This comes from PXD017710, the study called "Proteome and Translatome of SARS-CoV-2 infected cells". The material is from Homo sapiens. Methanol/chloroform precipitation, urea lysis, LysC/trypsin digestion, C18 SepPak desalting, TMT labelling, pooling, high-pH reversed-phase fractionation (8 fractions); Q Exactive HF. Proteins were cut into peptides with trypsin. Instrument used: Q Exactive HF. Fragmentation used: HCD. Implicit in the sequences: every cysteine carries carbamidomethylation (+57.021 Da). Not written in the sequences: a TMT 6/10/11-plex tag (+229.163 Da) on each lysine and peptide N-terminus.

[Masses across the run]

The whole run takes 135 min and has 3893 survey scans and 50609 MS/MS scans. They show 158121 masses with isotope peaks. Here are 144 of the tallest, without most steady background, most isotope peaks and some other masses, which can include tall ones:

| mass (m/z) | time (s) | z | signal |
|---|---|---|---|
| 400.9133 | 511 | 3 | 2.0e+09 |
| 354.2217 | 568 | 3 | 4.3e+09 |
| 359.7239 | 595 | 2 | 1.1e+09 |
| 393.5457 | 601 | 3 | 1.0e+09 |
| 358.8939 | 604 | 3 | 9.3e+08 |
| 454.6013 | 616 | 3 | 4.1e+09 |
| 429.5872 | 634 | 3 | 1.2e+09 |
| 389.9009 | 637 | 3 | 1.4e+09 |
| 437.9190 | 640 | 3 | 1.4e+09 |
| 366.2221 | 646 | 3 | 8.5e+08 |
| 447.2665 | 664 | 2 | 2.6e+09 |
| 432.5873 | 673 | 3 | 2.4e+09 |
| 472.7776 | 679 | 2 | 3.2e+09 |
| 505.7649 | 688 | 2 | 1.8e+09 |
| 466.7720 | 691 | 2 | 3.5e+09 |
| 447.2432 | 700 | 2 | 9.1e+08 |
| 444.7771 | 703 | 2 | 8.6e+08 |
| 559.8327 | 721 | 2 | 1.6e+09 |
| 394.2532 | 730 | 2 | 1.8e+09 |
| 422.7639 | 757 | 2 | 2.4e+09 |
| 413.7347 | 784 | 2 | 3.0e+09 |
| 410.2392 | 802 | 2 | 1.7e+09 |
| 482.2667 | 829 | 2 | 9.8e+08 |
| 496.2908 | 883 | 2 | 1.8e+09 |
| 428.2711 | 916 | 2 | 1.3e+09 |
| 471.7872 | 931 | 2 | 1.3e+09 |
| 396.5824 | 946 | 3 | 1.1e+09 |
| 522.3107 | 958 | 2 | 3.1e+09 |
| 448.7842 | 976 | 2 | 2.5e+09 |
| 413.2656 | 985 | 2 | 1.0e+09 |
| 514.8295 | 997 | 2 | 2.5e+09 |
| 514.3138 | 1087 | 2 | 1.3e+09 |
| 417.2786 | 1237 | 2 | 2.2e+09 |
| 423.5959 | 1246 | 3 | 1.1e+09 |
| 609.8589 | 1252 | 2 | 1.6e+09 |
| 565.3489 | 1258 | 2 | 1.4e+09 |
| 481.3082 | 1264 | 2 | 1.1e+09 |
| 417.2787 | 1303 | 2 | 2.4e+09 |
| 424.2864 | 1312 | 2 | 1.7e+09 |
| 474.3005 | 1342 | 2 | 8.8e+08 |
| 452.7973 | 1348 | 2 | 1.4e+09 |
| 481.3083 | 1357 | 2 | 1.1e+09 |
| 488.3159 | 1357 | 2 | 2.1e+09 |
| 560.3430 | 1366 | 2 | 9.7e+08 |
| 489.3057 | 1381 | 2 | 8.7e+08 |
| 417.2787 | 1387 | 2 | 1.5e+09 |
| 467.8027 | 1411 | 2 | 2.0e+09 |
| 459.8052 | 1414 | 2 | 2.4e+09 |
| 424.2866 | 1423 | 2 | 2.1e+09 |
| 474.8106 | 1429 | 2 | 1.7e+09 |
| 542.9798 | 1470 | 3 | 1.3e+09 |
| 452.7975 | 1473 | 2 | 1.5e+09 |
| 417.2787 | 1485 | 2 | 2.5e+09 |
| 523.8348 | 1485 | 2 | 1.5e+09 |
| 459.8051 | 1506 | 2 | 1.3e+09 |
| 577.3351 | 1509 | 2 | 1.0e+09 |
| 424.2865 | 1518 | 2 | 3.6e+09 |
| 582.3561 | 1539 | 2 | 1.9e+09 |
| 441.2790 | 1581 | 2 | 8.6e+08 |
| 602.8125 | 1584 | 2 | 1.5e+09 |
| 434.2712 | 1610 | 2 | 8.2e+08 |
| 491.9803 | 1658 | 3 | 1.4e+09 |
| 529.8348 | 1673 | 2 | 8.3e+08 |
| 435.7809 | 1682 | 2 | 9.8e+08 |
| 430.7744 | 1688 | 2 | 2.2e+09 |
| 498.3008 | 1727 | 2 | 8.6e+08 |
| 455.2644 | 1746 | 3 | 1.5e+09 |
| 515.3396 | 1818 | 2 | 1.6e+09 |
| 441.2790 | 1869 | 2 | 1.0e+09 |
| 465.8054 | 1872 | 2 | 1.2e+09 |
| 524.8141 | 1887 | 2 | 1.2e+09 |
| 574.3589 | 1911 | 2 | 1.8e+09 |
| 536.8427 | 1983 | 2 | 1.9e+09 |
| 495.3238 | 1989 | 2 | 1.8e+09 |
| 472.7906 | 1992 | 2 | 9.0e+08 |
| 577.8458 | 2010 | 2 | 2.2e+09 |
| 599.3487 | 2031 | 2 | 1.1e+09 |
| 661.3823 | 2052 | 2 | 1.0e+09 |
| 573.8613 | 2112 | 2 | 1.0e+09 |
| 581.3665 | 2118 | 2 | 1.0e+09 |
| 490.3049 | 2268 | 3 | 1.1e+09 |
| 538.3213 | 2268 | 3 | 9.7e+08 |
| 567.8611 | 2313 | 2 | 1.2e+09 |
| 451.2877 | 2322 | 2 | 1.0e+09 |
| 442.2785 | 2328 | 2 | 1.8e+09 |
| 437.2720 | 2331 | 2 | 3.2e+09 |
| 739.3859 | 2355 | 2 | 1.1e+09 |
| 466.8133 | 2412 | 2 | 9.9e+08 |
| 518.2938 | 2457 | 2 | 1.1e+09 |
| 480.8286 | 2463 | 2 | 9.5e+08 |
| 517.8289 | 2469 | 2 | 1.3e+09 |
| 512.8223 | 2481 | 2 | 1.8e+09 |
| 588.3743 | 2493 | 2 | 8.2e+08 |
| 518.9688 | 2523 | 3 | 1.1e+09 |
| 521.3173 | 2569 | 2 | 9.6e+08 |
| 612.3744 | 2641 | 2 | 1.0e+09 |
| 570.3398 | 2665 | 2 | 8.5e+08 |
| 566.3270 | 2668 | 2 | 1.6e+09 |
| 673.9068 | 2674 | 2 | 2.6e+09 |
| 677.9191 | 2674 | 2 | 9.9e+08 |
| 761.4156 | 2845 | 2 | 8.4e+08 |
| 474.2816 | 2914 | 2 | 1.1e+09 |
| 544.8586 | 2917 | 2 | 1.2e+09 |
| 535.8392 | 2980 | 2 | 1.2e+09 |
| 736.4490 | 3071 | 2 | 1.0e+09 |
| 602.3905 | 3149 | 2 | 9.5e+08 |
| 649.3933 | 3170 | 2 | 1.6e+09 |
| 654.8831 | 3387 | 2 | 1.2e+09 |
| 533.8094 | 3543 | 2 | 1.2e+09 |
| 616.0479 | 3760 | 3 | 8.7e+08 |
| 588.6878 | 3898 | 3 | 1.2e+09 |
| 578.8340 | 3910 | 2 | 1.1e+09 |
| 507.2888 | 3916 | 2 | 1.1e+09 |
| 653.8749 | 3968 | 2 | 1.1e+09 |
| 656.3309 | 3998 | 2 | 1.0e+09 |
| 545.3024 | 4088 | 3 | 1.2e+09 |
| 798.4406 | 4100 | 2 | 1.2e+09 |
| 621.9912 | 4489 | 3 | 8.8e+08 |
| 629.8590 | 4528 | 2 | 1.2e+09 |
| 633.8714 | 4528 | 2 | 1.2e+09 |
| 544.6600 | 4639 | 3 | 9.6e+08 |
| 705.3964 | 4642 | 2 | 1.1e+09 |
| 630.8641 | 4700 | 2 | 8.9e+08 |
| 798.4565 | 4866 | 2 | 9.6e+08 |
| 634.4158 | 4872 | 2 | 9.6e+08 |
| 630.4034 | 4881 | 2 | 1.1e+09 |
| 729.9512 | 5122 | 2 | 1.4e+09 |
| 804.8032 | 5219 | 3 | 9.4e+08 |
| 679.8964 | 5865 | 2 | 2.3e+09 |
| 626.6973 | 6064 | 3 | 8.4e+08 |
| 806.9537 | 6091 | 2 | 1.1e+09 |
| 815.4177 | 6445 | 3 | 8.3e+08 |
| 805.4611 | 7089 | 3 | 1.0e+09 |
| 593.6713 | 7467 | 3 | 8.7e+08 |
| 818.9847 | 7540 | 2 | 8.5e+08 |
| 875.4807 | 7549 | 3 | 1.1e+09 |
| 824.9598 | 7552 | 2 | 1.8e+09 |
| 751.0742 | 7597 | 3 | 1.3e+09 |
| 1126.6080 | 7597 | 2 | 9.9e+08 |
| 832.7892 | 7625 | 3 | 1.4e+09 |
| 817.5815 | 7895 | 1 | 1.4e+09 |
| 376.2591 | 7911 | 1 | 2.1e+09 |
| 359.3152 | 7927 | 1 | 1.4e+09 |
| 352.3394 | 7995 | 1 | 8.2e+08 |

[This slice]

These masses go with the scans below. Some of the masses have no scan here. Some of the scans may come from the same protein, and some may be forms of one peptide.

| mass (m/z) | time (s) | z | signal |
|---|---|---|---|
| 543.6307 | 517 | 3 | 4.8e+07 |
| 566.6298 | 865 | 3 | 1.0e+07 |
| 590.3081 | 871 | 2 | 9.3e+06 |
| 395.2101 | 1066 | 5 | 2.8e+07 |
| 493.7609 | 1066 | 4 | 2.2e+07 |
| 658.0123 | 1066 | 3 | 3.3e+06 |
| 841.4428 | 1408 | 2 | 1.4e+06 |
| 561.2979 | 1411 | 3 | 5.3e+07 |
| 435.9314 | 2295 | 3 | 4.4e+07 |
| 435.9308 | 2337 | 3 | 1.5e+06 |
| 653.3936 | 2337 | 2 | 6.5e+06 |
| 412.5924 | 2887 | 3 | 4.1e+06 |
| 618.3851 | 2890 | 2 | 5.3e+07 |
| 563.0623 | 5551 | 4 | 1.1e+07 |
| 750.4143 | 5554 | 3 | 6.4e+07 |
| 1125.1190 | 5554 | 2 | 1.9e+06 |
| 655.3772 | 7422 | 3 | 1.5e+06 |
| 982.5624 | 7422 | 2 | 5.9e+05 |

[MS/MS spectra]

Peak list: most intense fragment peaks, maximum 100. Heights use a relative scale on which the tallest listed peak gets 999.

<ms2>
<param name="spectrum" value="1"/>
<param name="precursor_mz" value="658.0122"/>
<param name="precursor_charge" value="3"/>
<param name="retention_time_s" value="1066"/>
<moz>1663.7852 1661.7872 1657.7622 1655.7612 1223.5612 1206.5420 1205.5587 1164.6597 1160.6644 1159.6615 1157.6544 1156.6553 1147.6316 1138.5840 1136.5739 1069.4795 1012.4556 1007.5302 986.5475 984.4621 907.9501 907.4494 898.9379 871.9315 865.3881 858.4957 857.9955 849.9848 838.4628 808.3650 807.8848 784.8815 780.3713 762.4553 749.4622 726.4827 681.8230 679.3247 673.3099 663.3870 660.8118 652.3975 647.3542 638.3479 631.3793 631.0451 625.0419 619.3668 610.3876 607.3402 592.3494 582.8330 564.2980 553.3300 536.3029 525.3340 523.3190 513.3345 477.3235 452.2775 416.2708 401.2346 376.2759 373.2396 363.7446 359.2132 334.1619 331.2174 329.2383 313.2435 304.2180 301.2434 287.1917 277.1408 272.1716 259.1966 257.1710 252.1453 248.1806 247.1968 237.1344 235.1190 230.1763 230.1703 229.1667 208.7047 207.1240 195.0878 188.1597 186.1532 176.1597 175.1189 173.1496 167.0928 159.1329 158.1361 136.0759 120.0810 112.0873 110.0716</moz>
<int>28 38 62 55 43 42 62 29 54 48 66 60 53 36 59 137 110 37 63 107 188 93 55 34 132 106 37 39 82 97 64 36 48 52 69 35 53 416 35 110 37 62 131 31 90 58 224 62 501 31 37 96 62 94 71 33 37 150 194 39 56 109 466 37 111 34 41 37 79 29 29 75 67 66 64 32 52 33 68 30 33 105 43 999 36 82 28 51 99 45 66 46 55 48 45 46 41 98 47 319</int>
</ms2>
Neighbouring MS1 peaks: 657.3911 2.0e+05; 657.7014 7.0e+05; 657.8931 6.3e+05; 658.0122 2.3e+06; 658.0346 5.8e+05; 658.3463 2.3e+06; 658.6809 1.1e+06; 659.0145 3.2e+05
Explained peaks:
376.2759: y1
513.3345: y2
257.1710: y2(2+)
610.3876: y3
452.2775: y5(2+)
1164.6597: y8
582.8330: y8(2+)
647.3542: y9(2+)
287.1917: b1
401.2346: b2
564.2980: b3
679.3247: b4
808.3650: b5
865.3881: b6
1012.4556: b7
1069.4795: b8
1206.5420: b9
681.8230: b10(2+)
749.4622: y4-NH3
1147.6316: y8-NH3
638.3479: y9-H2O(2+)
673.3099: b10-NH3(2+)
259.1966: a1
373.2396: a2
536.3029: a3
780.3713: a5
984.4621: a7
110.0716: H immonium
112.0873: R-NH3 immonium
120.0810: F immonium
136.0759: Y immonium
230.1703: tag ion
Interpretation: GNYDEGFGHRPHK, probability 99%
Protein: LIM domain and actin-binding protein 1 (LIMA1, Q9UHB6)

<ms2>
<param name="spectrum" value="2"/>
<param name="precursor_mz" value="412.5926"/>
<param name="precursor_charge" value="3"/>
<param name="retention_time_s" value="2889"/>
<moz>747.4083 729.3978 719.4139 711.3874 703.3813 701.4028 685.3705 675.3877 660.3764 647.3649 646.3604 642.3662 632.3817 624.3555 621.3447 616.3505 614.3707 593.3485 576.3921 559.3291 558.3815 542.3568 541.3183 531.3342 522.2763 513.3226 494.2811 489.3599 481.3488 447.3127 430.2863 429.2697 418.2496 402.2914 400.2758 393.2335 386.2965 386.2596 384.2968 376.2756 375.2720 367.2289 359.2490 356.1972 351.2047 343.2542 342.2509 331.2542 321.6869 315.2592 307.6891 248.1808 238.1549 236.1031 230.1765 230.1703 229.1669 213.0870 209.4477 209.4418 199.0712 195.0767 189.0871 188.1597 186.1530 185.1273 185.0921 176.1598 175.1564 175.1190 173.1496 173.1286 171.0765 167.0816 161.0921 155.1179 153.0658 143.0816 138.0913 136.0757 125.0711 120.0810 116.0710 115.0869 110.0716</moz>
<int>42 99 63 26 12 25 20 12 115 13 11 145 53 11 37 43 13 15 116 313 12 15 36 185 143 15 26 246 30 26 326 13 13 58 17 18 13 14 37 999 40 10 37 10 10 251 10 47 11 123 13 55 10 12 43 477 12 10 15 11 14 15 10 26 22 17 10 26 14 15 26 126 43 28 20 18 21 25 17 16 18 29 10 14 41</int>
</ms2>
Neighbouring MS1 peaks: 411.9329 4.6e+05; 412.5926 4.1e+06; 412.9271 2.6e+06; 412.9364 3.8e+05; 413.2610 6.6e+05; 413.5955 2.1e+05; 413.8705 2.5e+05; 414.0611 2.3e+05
Explained peaks:
376.2756: y1
489.3599: y2
576.3921: y3
343.2542: b1
430.2863: b2
559.3291: b3
660.3764: b4
747.4083: b5
359.2490: y1-NH3
558.3815: y3-H2O
541.3183: b3-H2O
642.3662: b4-H2O
729.3978: b5-H2O
315.2592: a1
402.2914: a2
531.3342: a3
632.3817: a4
719.4139: a5
161.0921: internal TS-CO
171.0765: internal TS-H2O
189.0871: internal TS
230.1703: tag ion
Interpretation: LSETSIK, probability 98%
Protein: LIM domain and actin-binding protein 1 (LIMA1, Q9UHB6)

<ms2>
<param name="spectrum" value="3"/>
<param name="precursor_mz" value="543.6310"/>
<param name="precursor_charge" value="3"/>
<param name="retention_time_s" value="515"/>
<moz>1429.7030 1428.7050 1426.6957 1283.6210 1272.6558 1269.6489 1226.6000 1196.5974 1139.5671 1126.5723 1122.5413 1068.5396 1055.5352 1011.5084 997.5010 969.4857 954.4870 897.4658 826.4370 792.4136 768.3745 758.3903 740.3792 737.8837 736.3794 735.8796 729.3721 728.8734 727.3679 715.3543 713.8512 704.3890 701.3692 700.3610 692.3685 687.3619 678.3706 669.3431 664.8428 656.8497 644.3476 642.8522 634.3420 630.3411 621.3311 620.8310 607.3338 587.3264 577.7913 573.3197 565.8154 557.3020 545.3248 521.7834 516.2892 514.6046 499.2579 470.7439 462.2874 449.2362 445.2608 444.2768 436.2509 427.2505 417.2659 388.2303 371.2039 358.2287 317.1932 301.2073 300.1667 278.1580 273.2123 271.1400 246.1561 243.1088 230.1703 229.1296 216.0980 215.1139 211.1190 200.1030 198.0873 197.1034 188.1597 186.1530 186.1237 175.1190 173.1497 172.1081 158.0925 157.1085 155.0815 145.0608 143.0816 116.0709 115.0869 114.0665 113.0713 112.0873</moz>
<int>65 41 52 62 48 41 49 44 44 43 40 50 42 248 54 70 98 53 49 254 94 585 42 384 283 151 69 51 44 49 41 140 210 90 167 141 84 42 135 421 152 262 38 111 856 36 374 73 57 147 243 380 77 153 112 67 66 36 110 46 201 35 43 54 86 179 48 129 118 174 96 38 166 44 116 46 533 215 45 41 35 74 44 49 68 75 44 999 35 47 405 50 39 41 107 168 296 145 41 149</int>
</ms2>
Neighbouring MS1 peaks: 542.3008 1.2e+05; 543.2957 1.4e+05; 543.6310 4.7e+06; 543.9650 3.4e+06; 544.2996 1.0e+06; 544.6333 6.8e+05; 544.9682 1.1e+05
Explained peaks:
175.1190: y1
246.1561: y2
317.1932: y3
388.2303: y4
516.2892: y5
587.3264: y6
644.3476: y7
701.3692: y8
758.3903: y9
664.8428: y15(2+)
301.2073: b1
358.2287: b2
445.2608: b3
573.3197: b4
630.3411: b5
687.3619: b6
436.2509: b7(2+)
521.7834: b10(2+)
557.3020: b11(2+)
621.3311: b12(2+)
656.8497: b13(2+)
692.3685: b14(2+)
157.1085: y1-H2O
158.0925: y1-NH3
229.1296: y2-NH3
300.1667: y3-NH3
371.2039: y4-NH3
499.2579: y5-NH3
427.2505: b3-H2O
273.2123: a1
417.2659: a3
545.3248: a4
115.0869: internal AA-CO
143.0816: internal AA
145.0608: internal GS
172.1081: internal AQ-CO
198.0873: internal SQ-H2O
200.1030: internal AQ
216.0980: internal SQ
243.1088: internal QGG
271.1400: internal AQA
112.0873: R-NH3 immonium
230.1703: tag ion
Interpretation: AGSQGGR[+28.0313]GGGAQAAAR, probability 90%
Protein: THO complex subunit 4 (ALYREF, Q86V81)

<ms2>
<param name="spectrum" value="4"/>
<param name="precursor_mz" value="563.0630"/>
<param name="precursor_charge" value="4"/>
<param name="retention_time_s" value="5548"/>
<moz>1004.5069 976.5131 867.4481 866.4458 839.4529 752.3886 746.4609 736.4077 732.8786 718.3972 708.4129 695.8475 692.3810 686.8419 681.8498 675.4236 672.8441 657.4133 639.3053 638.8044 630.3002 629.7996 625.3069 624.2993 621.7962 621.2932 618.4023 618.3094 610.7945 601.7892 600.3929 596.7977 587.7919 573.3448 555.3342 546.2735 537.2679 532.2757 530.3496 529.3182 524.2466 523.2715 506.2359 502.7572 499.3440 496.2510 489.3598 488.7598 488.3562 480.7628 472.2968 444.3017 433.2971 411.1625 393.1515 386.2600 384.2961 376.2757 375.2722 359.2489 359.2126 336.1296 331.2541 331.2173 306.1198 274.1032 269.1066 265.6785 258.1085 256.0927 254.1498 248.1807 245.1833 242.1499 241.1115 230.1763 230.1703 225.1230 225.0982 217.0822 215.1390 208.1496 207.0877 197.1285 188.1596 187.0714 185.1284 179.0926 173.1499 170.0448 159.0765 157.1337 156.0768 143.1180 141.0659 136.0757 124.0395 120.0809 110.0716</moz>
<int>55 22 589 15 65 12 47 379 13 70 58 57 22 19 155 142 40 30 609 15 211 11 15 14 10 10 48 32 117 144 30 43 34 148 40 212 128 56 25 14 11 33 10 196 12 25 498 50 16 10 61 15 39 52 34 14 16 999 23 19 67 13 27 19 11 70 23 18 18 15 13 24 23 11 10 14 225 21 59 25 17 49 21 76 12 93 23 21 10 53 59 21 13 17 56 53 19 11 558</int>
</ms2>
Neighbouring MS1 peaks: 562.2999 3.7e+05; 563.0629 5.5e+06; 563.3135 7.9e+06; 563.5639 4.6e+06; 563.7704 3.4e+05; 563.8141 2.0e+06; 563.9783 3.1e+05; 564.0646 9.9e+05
Explained peaks:
376.2757: y1
489.3598: y2
245.1833: y2(2+)
618.4023: y3
675.4236: y4
746.4609: y5
359.2126: b1
472.2968: b2
573.3448: b3
736.4077: b4
867.4481: b5
1004.5069: b6
502.7572: b6(2+)
546.2735: b7(2+)
610.7945: b8(2+)
639.3053: b9(2+)
695.8475: b10(2+)
752.3886: b11(2+)
359.2489: y1-NH3
600.3929: y3-H2O
657.4133: y4-H2O
555.3342: b3-H2O
718.3972: b4-H2O
537.2679: b7-H2O(2+)
601.7892: b8-H2O(2+)
630.3002: b9-H2O(2+)
686.8419: b10-H2O(2+)
331.2173: a1
444.3017: a2
708.4129: a4
839.4529: a5
976.5131: a6
157.1337: internal LA-CO
159.0765: internal EG-CO
185.1284: internal LA
187.0714: internal EG
197.1285: internal IT-H2O
207.0877: internal HS-H2O
215.1390: internal IT
217.0822: internal SE
225.0982: internal HS
241.1115: internal MH-CO
242.1499: internal LAG
256.0927: internal SEG-H2O
258.1085: internal AGE
269.1066: internal MH
274.1032: internal SEG
411.1625: internal HSEG
110.0716: H immonium
136.0757: Y immonium
230.1703: tag ion
Interpretation: EITYMHSEGILAGELK, probability 99%
Protein: Glutamine--fructose-6-phosphate aminotransferase [isomerizing] 1 (GFPT1, Q06210) (or a close relative)

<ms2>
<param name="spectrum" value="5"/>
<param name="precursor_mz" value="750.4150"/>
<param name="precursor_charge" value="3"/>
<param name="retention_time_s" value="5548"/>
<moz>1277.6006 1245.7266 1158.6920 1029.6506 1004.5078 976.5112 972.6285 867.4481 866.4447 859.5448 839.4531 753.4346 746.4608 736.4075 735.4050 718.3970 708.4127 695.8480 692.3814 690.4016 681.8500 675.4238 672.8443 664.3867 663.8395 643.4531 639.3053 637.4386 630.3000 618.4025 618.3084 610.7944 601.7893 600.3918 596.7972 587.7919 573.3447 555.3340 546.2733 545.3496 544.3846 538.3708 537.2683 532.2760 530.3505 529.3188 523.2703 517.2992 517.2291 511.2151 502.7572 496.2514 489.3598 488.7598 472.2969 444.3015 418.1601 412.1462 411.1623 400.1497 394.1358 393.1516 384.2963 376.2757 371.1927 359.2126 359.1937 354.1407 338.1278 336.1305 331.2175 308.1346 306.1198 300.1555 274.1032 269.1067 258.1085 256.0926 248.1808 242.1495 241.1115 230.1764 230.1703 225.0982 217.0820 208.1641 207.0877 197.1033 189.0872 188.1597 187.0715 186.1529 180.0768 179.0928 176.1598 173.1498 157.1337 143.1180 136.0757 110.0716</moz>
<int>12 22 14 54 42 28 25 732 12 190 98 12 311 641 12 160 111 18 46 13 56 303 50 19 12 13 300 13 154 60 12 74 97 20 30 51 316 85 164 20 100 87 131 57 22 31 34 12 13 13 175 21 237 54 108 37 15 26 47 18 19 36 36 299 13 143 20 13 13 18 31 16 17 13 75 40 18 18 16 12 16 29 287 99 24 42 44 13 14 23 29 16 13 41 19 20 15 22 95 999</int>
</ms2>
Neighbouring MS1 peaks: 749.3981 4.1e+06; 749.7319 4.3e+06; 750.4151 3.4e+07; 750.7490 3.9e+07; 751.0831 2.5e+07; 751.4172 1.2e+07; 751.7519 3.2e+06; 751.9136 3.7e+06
The same neutral mass as scan 4, at another charge and at about the same time. Shared peaks include that scan's b8(2+), b9(2+), b10(2+), y1, y2, y3, y4 and y5.
Explained peaks:
376.2757: y1
489.3598: y2
618.4025: y3
675.4238: y4
746.4608: y5
859.5448: y6
972.6285: y7
1029.6506: y8
1158.6920: y9
1245.7266: y10
359.2126: b1
472.2969: b2
573.3447: b3
736.4075: b4
867.4481: b5
1004.5078: b6
502.7572: b6(2+)
546.2733: b7(2+)
610.7944: b8(2+)
1277.6006: b9
639.3053: b9(2+)
695.8480: b10(2+)
600.3918: y3-H2O
555.3340: b3-H2O
718.3970: b4-H2O
537.2683: b7-H2O(2+)
601.7893: b8-H2O(2+)
630.3000: b9-H2O(2+)
331.2175: a1
444.3015: a2
545.3496: a3
708.4127: a4
839.4531: a5
976.5112: a6
187.0715: internal EG
189.0872: internal SE-CO
197.1033: internal HS-CO
207.0877: internal HS-H2O
217.0820: internal SE
225.0982: internal HS
241.1115: internal MH-CO
242.1495: internal LAG
256.0926: internal SEG-H2O
258.1085: internal AGE
269.1067: internal MH
274.1032: internal SEG
300.1555: internal EGI
336.1305: internal HSE-H2O
354.1407: internal HSE
371.1927: internal LAGE
411.1623: internal HSEG
110.0716: H immonium
136.0757: Y immonium
230.1703: tag ion
Interpretation: EITYMHSEGILAGELK, probability 99%
Protein: Glutamine--fructose-6-phosphate aminotransferase [isomerizing] 1 (GFPT1, Q06210) (or a close relative)

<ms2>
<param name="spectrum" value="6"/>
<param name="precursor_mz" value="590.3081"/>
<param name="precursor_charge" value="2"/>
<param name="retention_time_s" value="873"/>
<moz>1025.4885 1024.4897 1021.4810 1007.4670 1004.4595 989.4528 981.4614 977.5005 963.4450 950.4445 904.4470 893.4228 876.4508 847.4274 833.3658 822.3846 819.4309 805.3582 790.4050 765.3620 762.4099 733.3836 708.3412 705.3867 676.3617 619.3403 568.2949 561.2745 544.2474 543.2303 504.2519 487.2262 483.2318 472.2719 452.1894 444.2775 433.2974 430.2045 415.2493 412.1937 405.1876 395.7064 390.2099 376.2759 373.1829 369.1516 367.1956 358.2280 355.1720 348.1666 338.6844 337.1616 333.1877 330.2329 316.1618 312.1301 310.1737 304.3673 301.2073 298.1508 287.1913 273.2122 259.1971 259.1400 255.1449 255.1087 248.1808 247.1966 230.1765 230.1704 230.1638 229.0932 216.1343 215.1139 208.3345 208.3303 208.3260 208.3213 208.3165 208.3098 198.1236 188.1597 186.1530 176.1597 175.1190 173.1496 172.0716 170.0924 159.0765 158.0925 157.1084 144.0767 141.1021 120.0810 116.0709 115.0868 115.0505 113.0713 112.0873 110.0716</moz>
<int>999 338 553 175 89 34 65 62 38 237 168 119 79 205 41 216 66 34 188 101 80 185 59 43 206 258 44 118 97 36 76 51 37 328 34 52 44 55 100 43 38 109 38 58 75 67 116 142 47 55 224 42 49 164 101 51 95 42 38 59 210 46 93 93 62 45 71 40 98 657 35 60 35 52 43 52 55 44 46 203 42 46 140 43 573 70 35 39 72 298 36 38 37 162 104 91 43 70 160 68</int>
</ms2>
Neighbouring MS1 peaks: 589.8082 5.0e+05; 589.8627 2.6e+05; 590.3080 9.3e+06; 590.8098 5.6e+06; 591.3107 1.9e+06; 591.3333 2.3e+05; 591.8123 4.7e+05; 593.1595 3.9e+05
Explained peaks:
175.1190: y1
333.1877: y3
390.2099: y4
504.2519: y6
561.2745: y7
708.3412: y8
765.3620: y9
822.3846: y10
893.4228: y11
287.1913: b1
358.2280: b2
415.2493: b3
472.2719: b4
619.3403: b5
676.3617: b6
733.3836: b7
790.4050: b8
847.4274: b9
904.4470: b10
157.1084: y1-H2O
158.0925: y1-NH3
259.1400: y2-NH3
316.1618: y3-NH3
373.1829: y4-NH3
430.2045: y5-NH3
487.2262: y6-NH3
544.2474: y7-NH3
805.3582: y10-NH3
259.1971: a1
330.2329: a2
444.2775: a4
705.3867: a7
762.4099: a8
819.4309: a9
876.4508: a10
172.0716: internal GGG
229.0932: internal GGGG
112.0873: R-NH3 immonium
120.0810: F immonium
230.1704: tag ion
Interpretation: GAGGFGGGGGTR, probability 99%
Protein: THO complex subunit 4 (ALYREF, Q86V81)

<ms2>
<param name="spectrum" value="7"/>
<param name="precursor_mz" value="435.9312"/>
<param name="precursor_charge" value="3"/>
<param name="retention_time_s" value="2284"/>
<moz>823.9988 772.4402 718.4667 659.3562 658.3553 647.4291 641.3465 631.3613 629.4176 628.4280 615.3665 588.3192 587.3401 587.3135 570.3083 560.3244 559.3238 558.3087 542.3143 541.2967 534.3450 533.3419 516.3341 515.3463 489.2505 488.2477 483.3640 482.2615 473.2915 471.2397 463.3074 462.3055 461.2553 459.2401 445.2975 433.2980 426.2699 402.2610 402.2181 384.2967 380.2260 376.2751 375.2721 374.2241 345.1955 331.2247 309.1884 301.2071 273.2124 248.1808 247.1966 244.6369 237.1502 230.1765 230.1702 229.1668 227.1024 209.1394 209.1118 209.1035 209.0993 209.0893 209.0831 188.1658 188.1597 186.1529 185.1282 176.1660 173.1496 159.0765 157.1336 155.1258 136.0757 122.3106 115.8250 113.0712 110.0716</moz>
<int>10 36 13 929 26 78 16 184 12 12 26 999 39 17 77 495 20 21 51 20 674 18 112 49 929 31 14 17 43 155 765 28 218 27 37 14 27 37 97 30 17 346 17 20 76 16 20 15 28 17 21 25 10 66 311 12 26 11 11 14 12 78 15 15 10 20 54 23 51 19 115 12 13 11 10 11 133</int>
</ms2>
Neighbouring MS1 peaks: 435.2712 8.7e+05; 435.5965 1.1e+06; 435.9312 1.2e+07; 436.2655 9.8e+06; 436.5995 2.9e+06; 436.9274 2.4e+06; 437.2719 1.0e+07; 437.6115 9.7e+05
Explained peaks:
376.2751: y1
463.3074: y2
534.3450: y3
647.4291: y4
718.4667: y5
345.1955: b1
402.2181: b2
489.2505: b3
588.3192: b4
659.3562: b5
772.4402: b6
445.2975: y2-H2O
516.3341: y3-H2O
629.4176: y4-H2O
471.2397: b3-H2O
570.3083: b4-H2O
641.3465: b5-H2O
374.2241: a2
461.2553: a3
560.3244: a4
631.3613: a5
157.1336: internal AI-CO
159.0765: internal AS
185.1282: internal AI
230.1702: tag ion
Interpretation: DGSVAIASK, probability 90%

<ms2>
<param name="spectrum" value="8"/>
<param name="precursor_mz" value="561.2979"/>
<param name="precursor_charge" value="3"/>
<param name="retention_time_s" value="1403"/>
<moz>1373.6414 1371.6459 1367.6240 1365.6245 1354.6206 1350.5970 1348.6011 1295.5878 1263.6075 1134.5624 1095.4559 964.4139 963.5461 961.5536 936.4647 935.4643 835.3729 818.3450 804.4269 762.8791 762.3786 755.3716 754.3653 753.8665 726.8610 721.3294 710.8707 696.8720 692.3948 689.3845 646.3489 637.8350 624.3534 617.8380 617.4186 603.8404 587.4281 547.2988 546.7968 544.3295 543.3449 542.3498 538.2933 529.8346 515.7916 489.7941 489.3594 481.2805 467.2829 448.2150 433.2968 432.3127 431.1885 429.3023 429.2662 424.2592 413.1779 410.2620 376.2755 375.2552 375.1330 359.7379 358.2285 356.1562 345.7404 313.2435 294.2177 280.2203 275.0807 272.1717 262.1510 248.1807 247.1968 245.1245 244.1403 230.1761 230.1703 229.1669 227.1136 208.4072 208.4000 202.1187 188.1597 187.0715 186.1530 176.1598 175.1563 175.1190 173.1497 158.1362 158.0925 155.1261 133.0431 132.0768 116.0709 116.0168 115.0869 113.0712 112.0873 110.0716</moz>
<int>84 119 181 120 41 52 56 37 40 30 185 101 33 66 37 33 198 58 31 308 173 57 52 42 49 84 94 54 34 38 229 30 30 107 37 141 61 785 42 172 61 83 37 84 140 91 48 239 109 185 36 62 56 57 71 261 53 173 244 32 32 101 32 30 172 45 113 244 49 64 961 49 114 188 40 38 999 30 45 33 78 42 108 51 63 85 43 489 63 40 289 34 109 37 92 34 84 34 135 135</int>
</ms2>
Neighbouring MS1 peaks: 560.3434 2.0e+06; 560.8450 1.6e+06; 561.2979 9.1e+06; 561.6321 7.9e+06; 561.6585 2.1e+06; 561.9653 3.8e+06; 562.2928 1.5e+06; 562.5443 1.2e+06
Explained peaks:
175.1190: y1
262.1510: y2
448.2150: y4
721.3294: y6
835.3729: y7
964.4139: y8
1095.4559: y9
587.4281: b1
294.2177: b1(2+)
359.7379: b2(2+)
424.2592: b3(2+)
961.5536: b4
481.2805: b4(2+)
617.8380: b6(2+)
646.3489: b7(2+)
710.8707: b8(2+)
158.0925: y1-NH3
244.1403: y2-H2O
245.1245: y2-NH3
431.1885: y4-NH3
818.3450: y7-NH3
637.8350: b7-NH3(2+)
375.1330: internal MEN
112.0873: R-NH3 immonium
133.0431: C(cam) immonium
230.1703: tag ion
Interpretation: KMENCLGESR, probability 99%
Protein: LIM domain and actin-binding protein 1 (LIMA1, Q9UHB6)

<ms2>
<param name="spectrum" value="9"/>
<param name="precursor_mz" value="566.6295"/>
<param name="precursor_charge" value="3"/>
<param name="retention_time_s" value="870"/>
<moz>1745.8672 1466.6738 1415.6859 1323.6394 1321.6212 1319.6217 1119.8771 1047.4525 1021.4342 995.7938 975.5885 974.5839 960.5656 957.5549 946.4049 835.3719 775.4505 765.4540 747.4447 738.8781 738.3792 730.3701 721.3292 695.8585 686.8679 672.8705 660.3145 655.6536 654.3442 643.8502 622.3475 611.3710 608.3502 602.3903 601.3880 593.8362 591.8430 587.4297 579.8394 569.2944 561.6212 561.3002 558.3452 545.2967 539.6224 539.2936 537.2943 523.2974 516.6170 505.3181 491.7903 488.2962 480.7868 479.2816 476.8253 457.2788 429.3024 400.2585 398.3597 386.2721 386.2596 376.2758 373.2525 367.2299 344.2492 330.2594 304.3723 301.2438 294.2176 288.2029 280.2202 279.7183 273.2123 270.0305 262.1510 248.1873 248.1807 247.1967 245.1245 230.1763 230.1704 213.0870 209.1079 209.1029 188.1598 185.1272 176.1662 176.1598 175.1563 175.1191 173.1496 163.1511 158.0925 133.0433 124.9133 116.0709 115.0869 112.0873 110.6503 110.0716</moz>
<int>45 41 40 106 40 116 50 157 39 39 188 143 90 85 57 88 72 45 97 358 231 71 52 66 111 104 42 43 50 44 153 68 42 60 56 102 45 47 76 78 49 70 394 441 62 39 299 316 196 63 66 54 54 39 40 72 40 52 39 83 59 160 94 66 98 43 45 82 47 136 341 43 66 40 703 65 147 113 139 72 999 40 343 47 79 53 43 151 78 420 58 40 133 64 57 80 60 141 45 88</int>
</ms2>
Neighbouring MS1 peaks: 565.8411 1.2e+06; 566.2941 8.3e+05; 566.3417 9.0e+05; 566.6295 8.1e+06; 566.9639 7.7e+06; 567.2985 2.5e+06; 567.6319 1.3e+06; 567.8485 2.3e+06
Against scan 8, this peptide measures about 15.99 Da heavier. Recurring here: that scan's b1, b1(2+), y1, y2, y6 and y7. Shifted by that mass, divided by the ion's charge: that scan's b7(2+) to 654.3442.
Explained peaks:
175.1191: y1
262.1510: y2
561.3002: y5
721.3292: y6
835.3719: y7
587.4297: b1
294.2176: b1(2+)
569.2944: b5(2+)
654.3442: b7(2+)
158.0925: y1-NH3
245.1245: y2-NH3
946.4049: y8-H2O
1047.4525: y9-CH4SO
545.2967: p-CH4SO(3+)
112.0873: R-NH3 immonium
133.0433: C(cam) immonium
230.1704: tag ion
Interpretation: KM[+15.9949]ENCLGESR, probability 99%
Protein: LIM domain and actin-binding protein 1 (LIMA1, Q9UHB6)

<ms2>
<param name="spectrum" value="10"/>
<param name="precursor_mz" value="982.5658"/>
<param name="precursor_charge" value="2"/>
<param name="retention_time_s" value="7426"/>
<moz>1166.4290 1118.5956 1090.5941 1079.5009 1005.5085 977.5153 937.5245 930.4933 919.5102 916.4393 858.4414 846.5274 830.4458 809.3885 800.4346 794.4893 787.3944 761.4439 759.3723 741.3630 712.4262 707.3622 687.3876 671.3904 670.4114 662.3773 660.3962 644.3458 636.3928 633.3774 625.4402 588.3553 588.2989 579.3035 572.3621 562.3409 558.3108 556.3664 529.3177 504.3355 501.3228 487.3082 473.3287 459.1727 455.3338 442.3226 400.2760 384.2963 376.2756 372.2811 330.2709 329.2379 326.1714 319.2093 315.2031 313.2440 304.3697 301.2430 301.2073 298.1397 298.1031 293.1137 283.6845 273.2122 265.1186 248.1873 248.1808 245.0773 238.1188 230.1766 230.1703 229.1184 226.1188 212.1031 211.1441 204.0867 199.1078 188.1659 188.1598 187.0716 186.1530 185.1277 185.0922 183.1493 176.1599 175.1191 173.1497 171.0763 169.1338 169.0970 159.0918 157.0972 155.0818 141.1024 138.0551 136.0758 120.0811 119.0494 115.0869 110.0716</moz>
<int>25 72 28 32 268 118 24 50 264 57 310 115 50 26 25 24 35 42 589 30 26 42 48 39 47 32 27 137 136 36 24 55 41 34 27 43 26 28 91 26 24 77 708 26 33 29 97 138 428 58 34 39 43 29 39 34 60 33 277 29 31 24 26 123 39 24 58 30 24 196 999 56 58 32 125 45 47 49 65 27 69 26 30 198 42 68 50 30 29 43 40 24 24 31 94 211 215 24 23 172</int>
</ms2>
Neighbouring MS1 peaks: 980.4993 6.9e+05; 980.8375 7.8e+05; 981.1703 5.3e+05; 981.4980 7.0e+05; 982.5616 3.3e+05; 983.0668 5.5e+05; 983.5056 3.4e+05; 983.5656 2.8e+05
Explained peaks:
376.2756: y1
473.3287: y2
636.3928: y3
846.5274: y5
301.2073: b1
400.2760: b2
529.3177: b3
644.3458: b4
759.3723: b5
858.4414: b6
1005.5085: b7
1118.5956: b8
741.3630: b5-H2O
273.2122: a1
372.2811: a2
501.3228: a3
830.4458: a6
977.5153: a7
1090.5941: a8
183.1493: internal IP-CO
211.1441: internal IP
229.1184: internal VE
245.0773: internal ED
459.1727: internal VEDD
120.0811: F immonium
136.0758: Y immonium
230.1703: tag ion
Interpretation: AVEDDVFIPLYPK, probability 99%
Protein: Intron Large complex component GCFC2 (GCFC2, P16383)

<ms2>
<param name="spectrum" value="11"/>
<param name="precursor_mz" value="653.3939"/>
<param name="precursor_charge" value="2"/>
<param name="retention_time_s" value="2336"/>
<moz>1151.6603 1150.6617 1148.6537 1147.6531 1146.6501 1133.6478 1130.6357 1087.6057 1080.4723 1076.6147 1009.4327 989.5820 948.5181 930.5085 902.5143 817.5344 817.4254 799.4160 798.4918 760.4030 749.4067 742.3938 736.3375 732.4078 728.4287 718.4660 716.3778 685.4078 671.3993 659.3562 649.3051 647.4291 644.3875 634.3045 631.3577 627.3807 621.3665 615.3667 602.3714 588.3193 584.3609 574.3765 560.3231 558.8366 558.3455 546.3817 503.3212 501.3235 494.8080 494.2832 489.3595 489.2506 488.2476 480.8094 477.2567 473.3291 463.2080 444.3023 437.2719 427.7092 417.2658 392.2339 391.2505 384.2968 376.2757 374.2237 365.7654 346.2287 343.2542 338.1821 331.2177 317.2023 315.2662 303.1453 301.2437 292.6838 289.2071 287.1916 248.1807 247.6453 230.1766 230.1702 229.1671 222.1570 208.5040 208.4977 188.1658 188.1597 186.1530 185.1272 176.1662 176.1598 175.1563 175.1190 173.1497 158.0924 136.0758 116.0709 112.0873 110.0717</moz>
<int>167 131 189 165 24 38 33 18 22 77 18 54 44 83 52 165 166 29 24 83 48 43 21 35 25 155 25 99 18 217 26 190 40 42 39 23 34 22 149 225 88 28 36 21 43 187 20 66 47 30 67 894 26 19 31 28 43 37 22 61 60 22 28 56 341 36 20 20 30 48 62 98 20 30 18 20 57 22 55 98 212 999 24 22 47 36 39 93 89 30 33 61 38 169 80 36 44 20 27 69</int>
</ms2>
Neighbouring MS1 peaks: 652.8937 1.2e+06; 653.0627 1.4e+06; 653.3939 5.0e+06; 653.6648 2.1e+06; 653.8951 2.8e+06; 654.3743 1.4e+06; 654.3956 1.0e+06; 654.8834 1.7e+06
Explained peaks:
376.2757: y1
489.3595: y2
546.3817: y3
647.4291: y4
718.4660: y5
817.5344: y6
989.5820: y8
317.2023: b1
374.2237: b2
489.2506: b3
588.3193: b4
659.3562: b5
760.4030: b6
817.4254: b7
930.5085: b8
742.3938: b6-H2O
799.4160: b7-H2O
289.2071: a1
346.2287: a2
560.3231: a4
631.3577: a5
732.4078: a6
902.5143: a8
644.3875: p-H2O(2+)
230.1702: tag ion
Interpretation: SGDVATGLK, probability 99%
Protein: Tetratricopeptide repeat protein 27 (TTC27, Q6P3X3)

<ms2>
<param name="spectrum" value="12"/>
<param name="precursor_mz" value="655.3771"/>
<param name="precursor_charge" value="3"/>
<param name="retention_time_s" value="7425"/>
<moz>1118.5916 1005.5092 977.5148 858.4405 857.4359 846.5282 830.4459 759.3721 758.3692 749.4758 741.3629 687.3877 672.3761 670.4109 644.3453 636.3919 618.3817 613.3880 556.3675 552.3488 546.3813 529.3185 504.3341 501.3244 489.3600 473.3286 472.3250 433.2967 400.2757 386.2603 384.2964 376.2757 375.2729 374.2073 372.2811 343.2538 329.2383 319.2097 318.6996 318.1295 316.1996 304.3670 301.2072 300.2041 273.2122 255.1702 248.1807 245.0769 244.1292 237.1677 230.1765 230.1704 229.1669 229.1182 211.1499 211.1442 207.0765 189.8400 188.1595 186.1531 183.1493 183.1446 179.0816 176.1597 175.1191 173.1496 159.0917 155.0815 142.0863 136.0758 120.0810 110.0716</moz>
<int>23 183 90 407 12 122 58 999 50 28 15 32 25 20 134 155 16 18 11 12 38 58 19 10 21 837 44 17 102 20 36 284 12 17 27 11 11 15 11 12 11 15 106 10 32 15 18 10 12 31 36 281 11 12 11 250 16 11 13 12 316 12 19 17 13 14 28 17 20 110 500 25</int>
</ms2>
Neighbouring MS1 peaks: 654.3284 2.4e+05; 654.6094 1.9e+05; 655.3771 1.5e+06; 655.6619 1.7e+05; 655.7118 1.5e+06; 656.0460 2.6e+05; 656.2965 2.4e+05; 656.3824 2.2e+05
The same neutral mass as scan 10, at another charge and at about the same time. The peaks in common include that scan's b5, b6, b7, b8, y1, y2, y3 and y5.
Explained peaks:
376.2757: y1
473.3286: y2
237.1677: y2(2+)
636.3919: y3
318.6996: y3(2+)
749.4758: y4
846.5282: y5
301.2072: b1
400.2757: b2
529.3185: b3
644.3453: b4
759.3721: b5
858.4405: b6
1005.5092: b7
1118.5916: b8
618.3817: y3-H2O
741.3629: b5-H2O
273.2122: a1
372.2811: a2
501.3244: a3
830.4459: a6
977.5148: a7
183.1493: internal IP-CO
211.1442: internal IP
229.1182: internal VE
245.0769: internal ED
374.2073: internal PLY
120.0810: F immonium
136.0758: Y immonium
230.1704: tag ion
Interpretation: AVEDDVFIPLYPK, probability 99%
Protein: Intron Large complex component GCFC2 (GCFC2, P16383)

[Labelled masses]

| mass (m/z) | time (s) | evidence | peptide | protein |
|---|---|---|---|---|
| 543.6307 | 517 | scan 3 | AGSQGGR[+28.0313]GGGAQAAAR | ALYREF |
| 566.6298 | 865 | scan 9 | KM[+15.9949]ENCLGESR | LIMA1 |
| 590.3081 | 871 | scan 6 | GAGGFGGGGGTR | ALYREF |
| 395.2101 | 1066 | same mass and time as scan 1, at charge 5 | GNYDEGFGHRPHK | LIMA1 |
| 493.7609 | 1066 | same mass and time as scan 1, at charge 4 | GNYDEGFGHRPHK | LIMA1 |
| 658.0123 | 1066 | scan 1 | GNYDEGFGHRPHK | LIMA1 |
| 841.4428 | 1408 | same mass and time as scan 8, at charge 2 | KMENCLGESR | LIMA1 |
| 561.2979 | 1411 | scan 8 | KMENCLGESR | LIMA1 |
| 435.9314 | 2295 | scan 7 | DGSVAIASK | - |
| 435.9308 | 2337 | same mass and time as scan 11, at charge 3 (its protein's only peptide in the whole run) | SGDVATGLK | TTC27 (rests on one peptide) |
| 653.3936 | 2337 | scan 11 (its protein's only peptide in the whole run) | SGDVATGLK | TTC27 (rests on one peptide) |
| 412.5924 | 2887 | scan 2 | LSETSIK | LIMA1 |
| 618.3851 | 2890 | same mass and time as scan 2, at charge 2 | LSETSIK | LIMA1 |
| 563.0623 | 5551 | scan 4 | EITYMHSEGILAGELK | GFPT1 (or a close relative) |
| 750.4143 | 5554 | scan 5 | EITYMHSEGILAGELK | GFPT1 (or a close relative) |
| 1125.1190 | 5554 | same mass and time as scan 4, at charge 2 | EITYMHSEGILAGELK | GFPT1 (or a close relative) |
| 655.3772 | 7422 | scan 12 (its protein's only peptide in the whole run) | AVEDDVFIPLYPK | GCFC2 (rests on one peptide) |
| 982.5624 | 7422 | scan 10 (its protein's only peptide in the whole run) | AVEDDVFIPLYPK | GCFC2 (rests on one peptide) |

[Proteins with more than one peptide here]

- Scans 1, 2, 8 and 9: 3 peptides of LIM domain and actin-binding protein 1 (LIMA1, Q9UHB6). These scans cover residues 160-169, 262-268 and 450-462 of its 759 residues.
- Scans 3 and 6: 2 peptides of THO complex subunit 4 (ALYREF, Q86V81). These scans cover residues 32-47 and 205-216 of its 257 residues.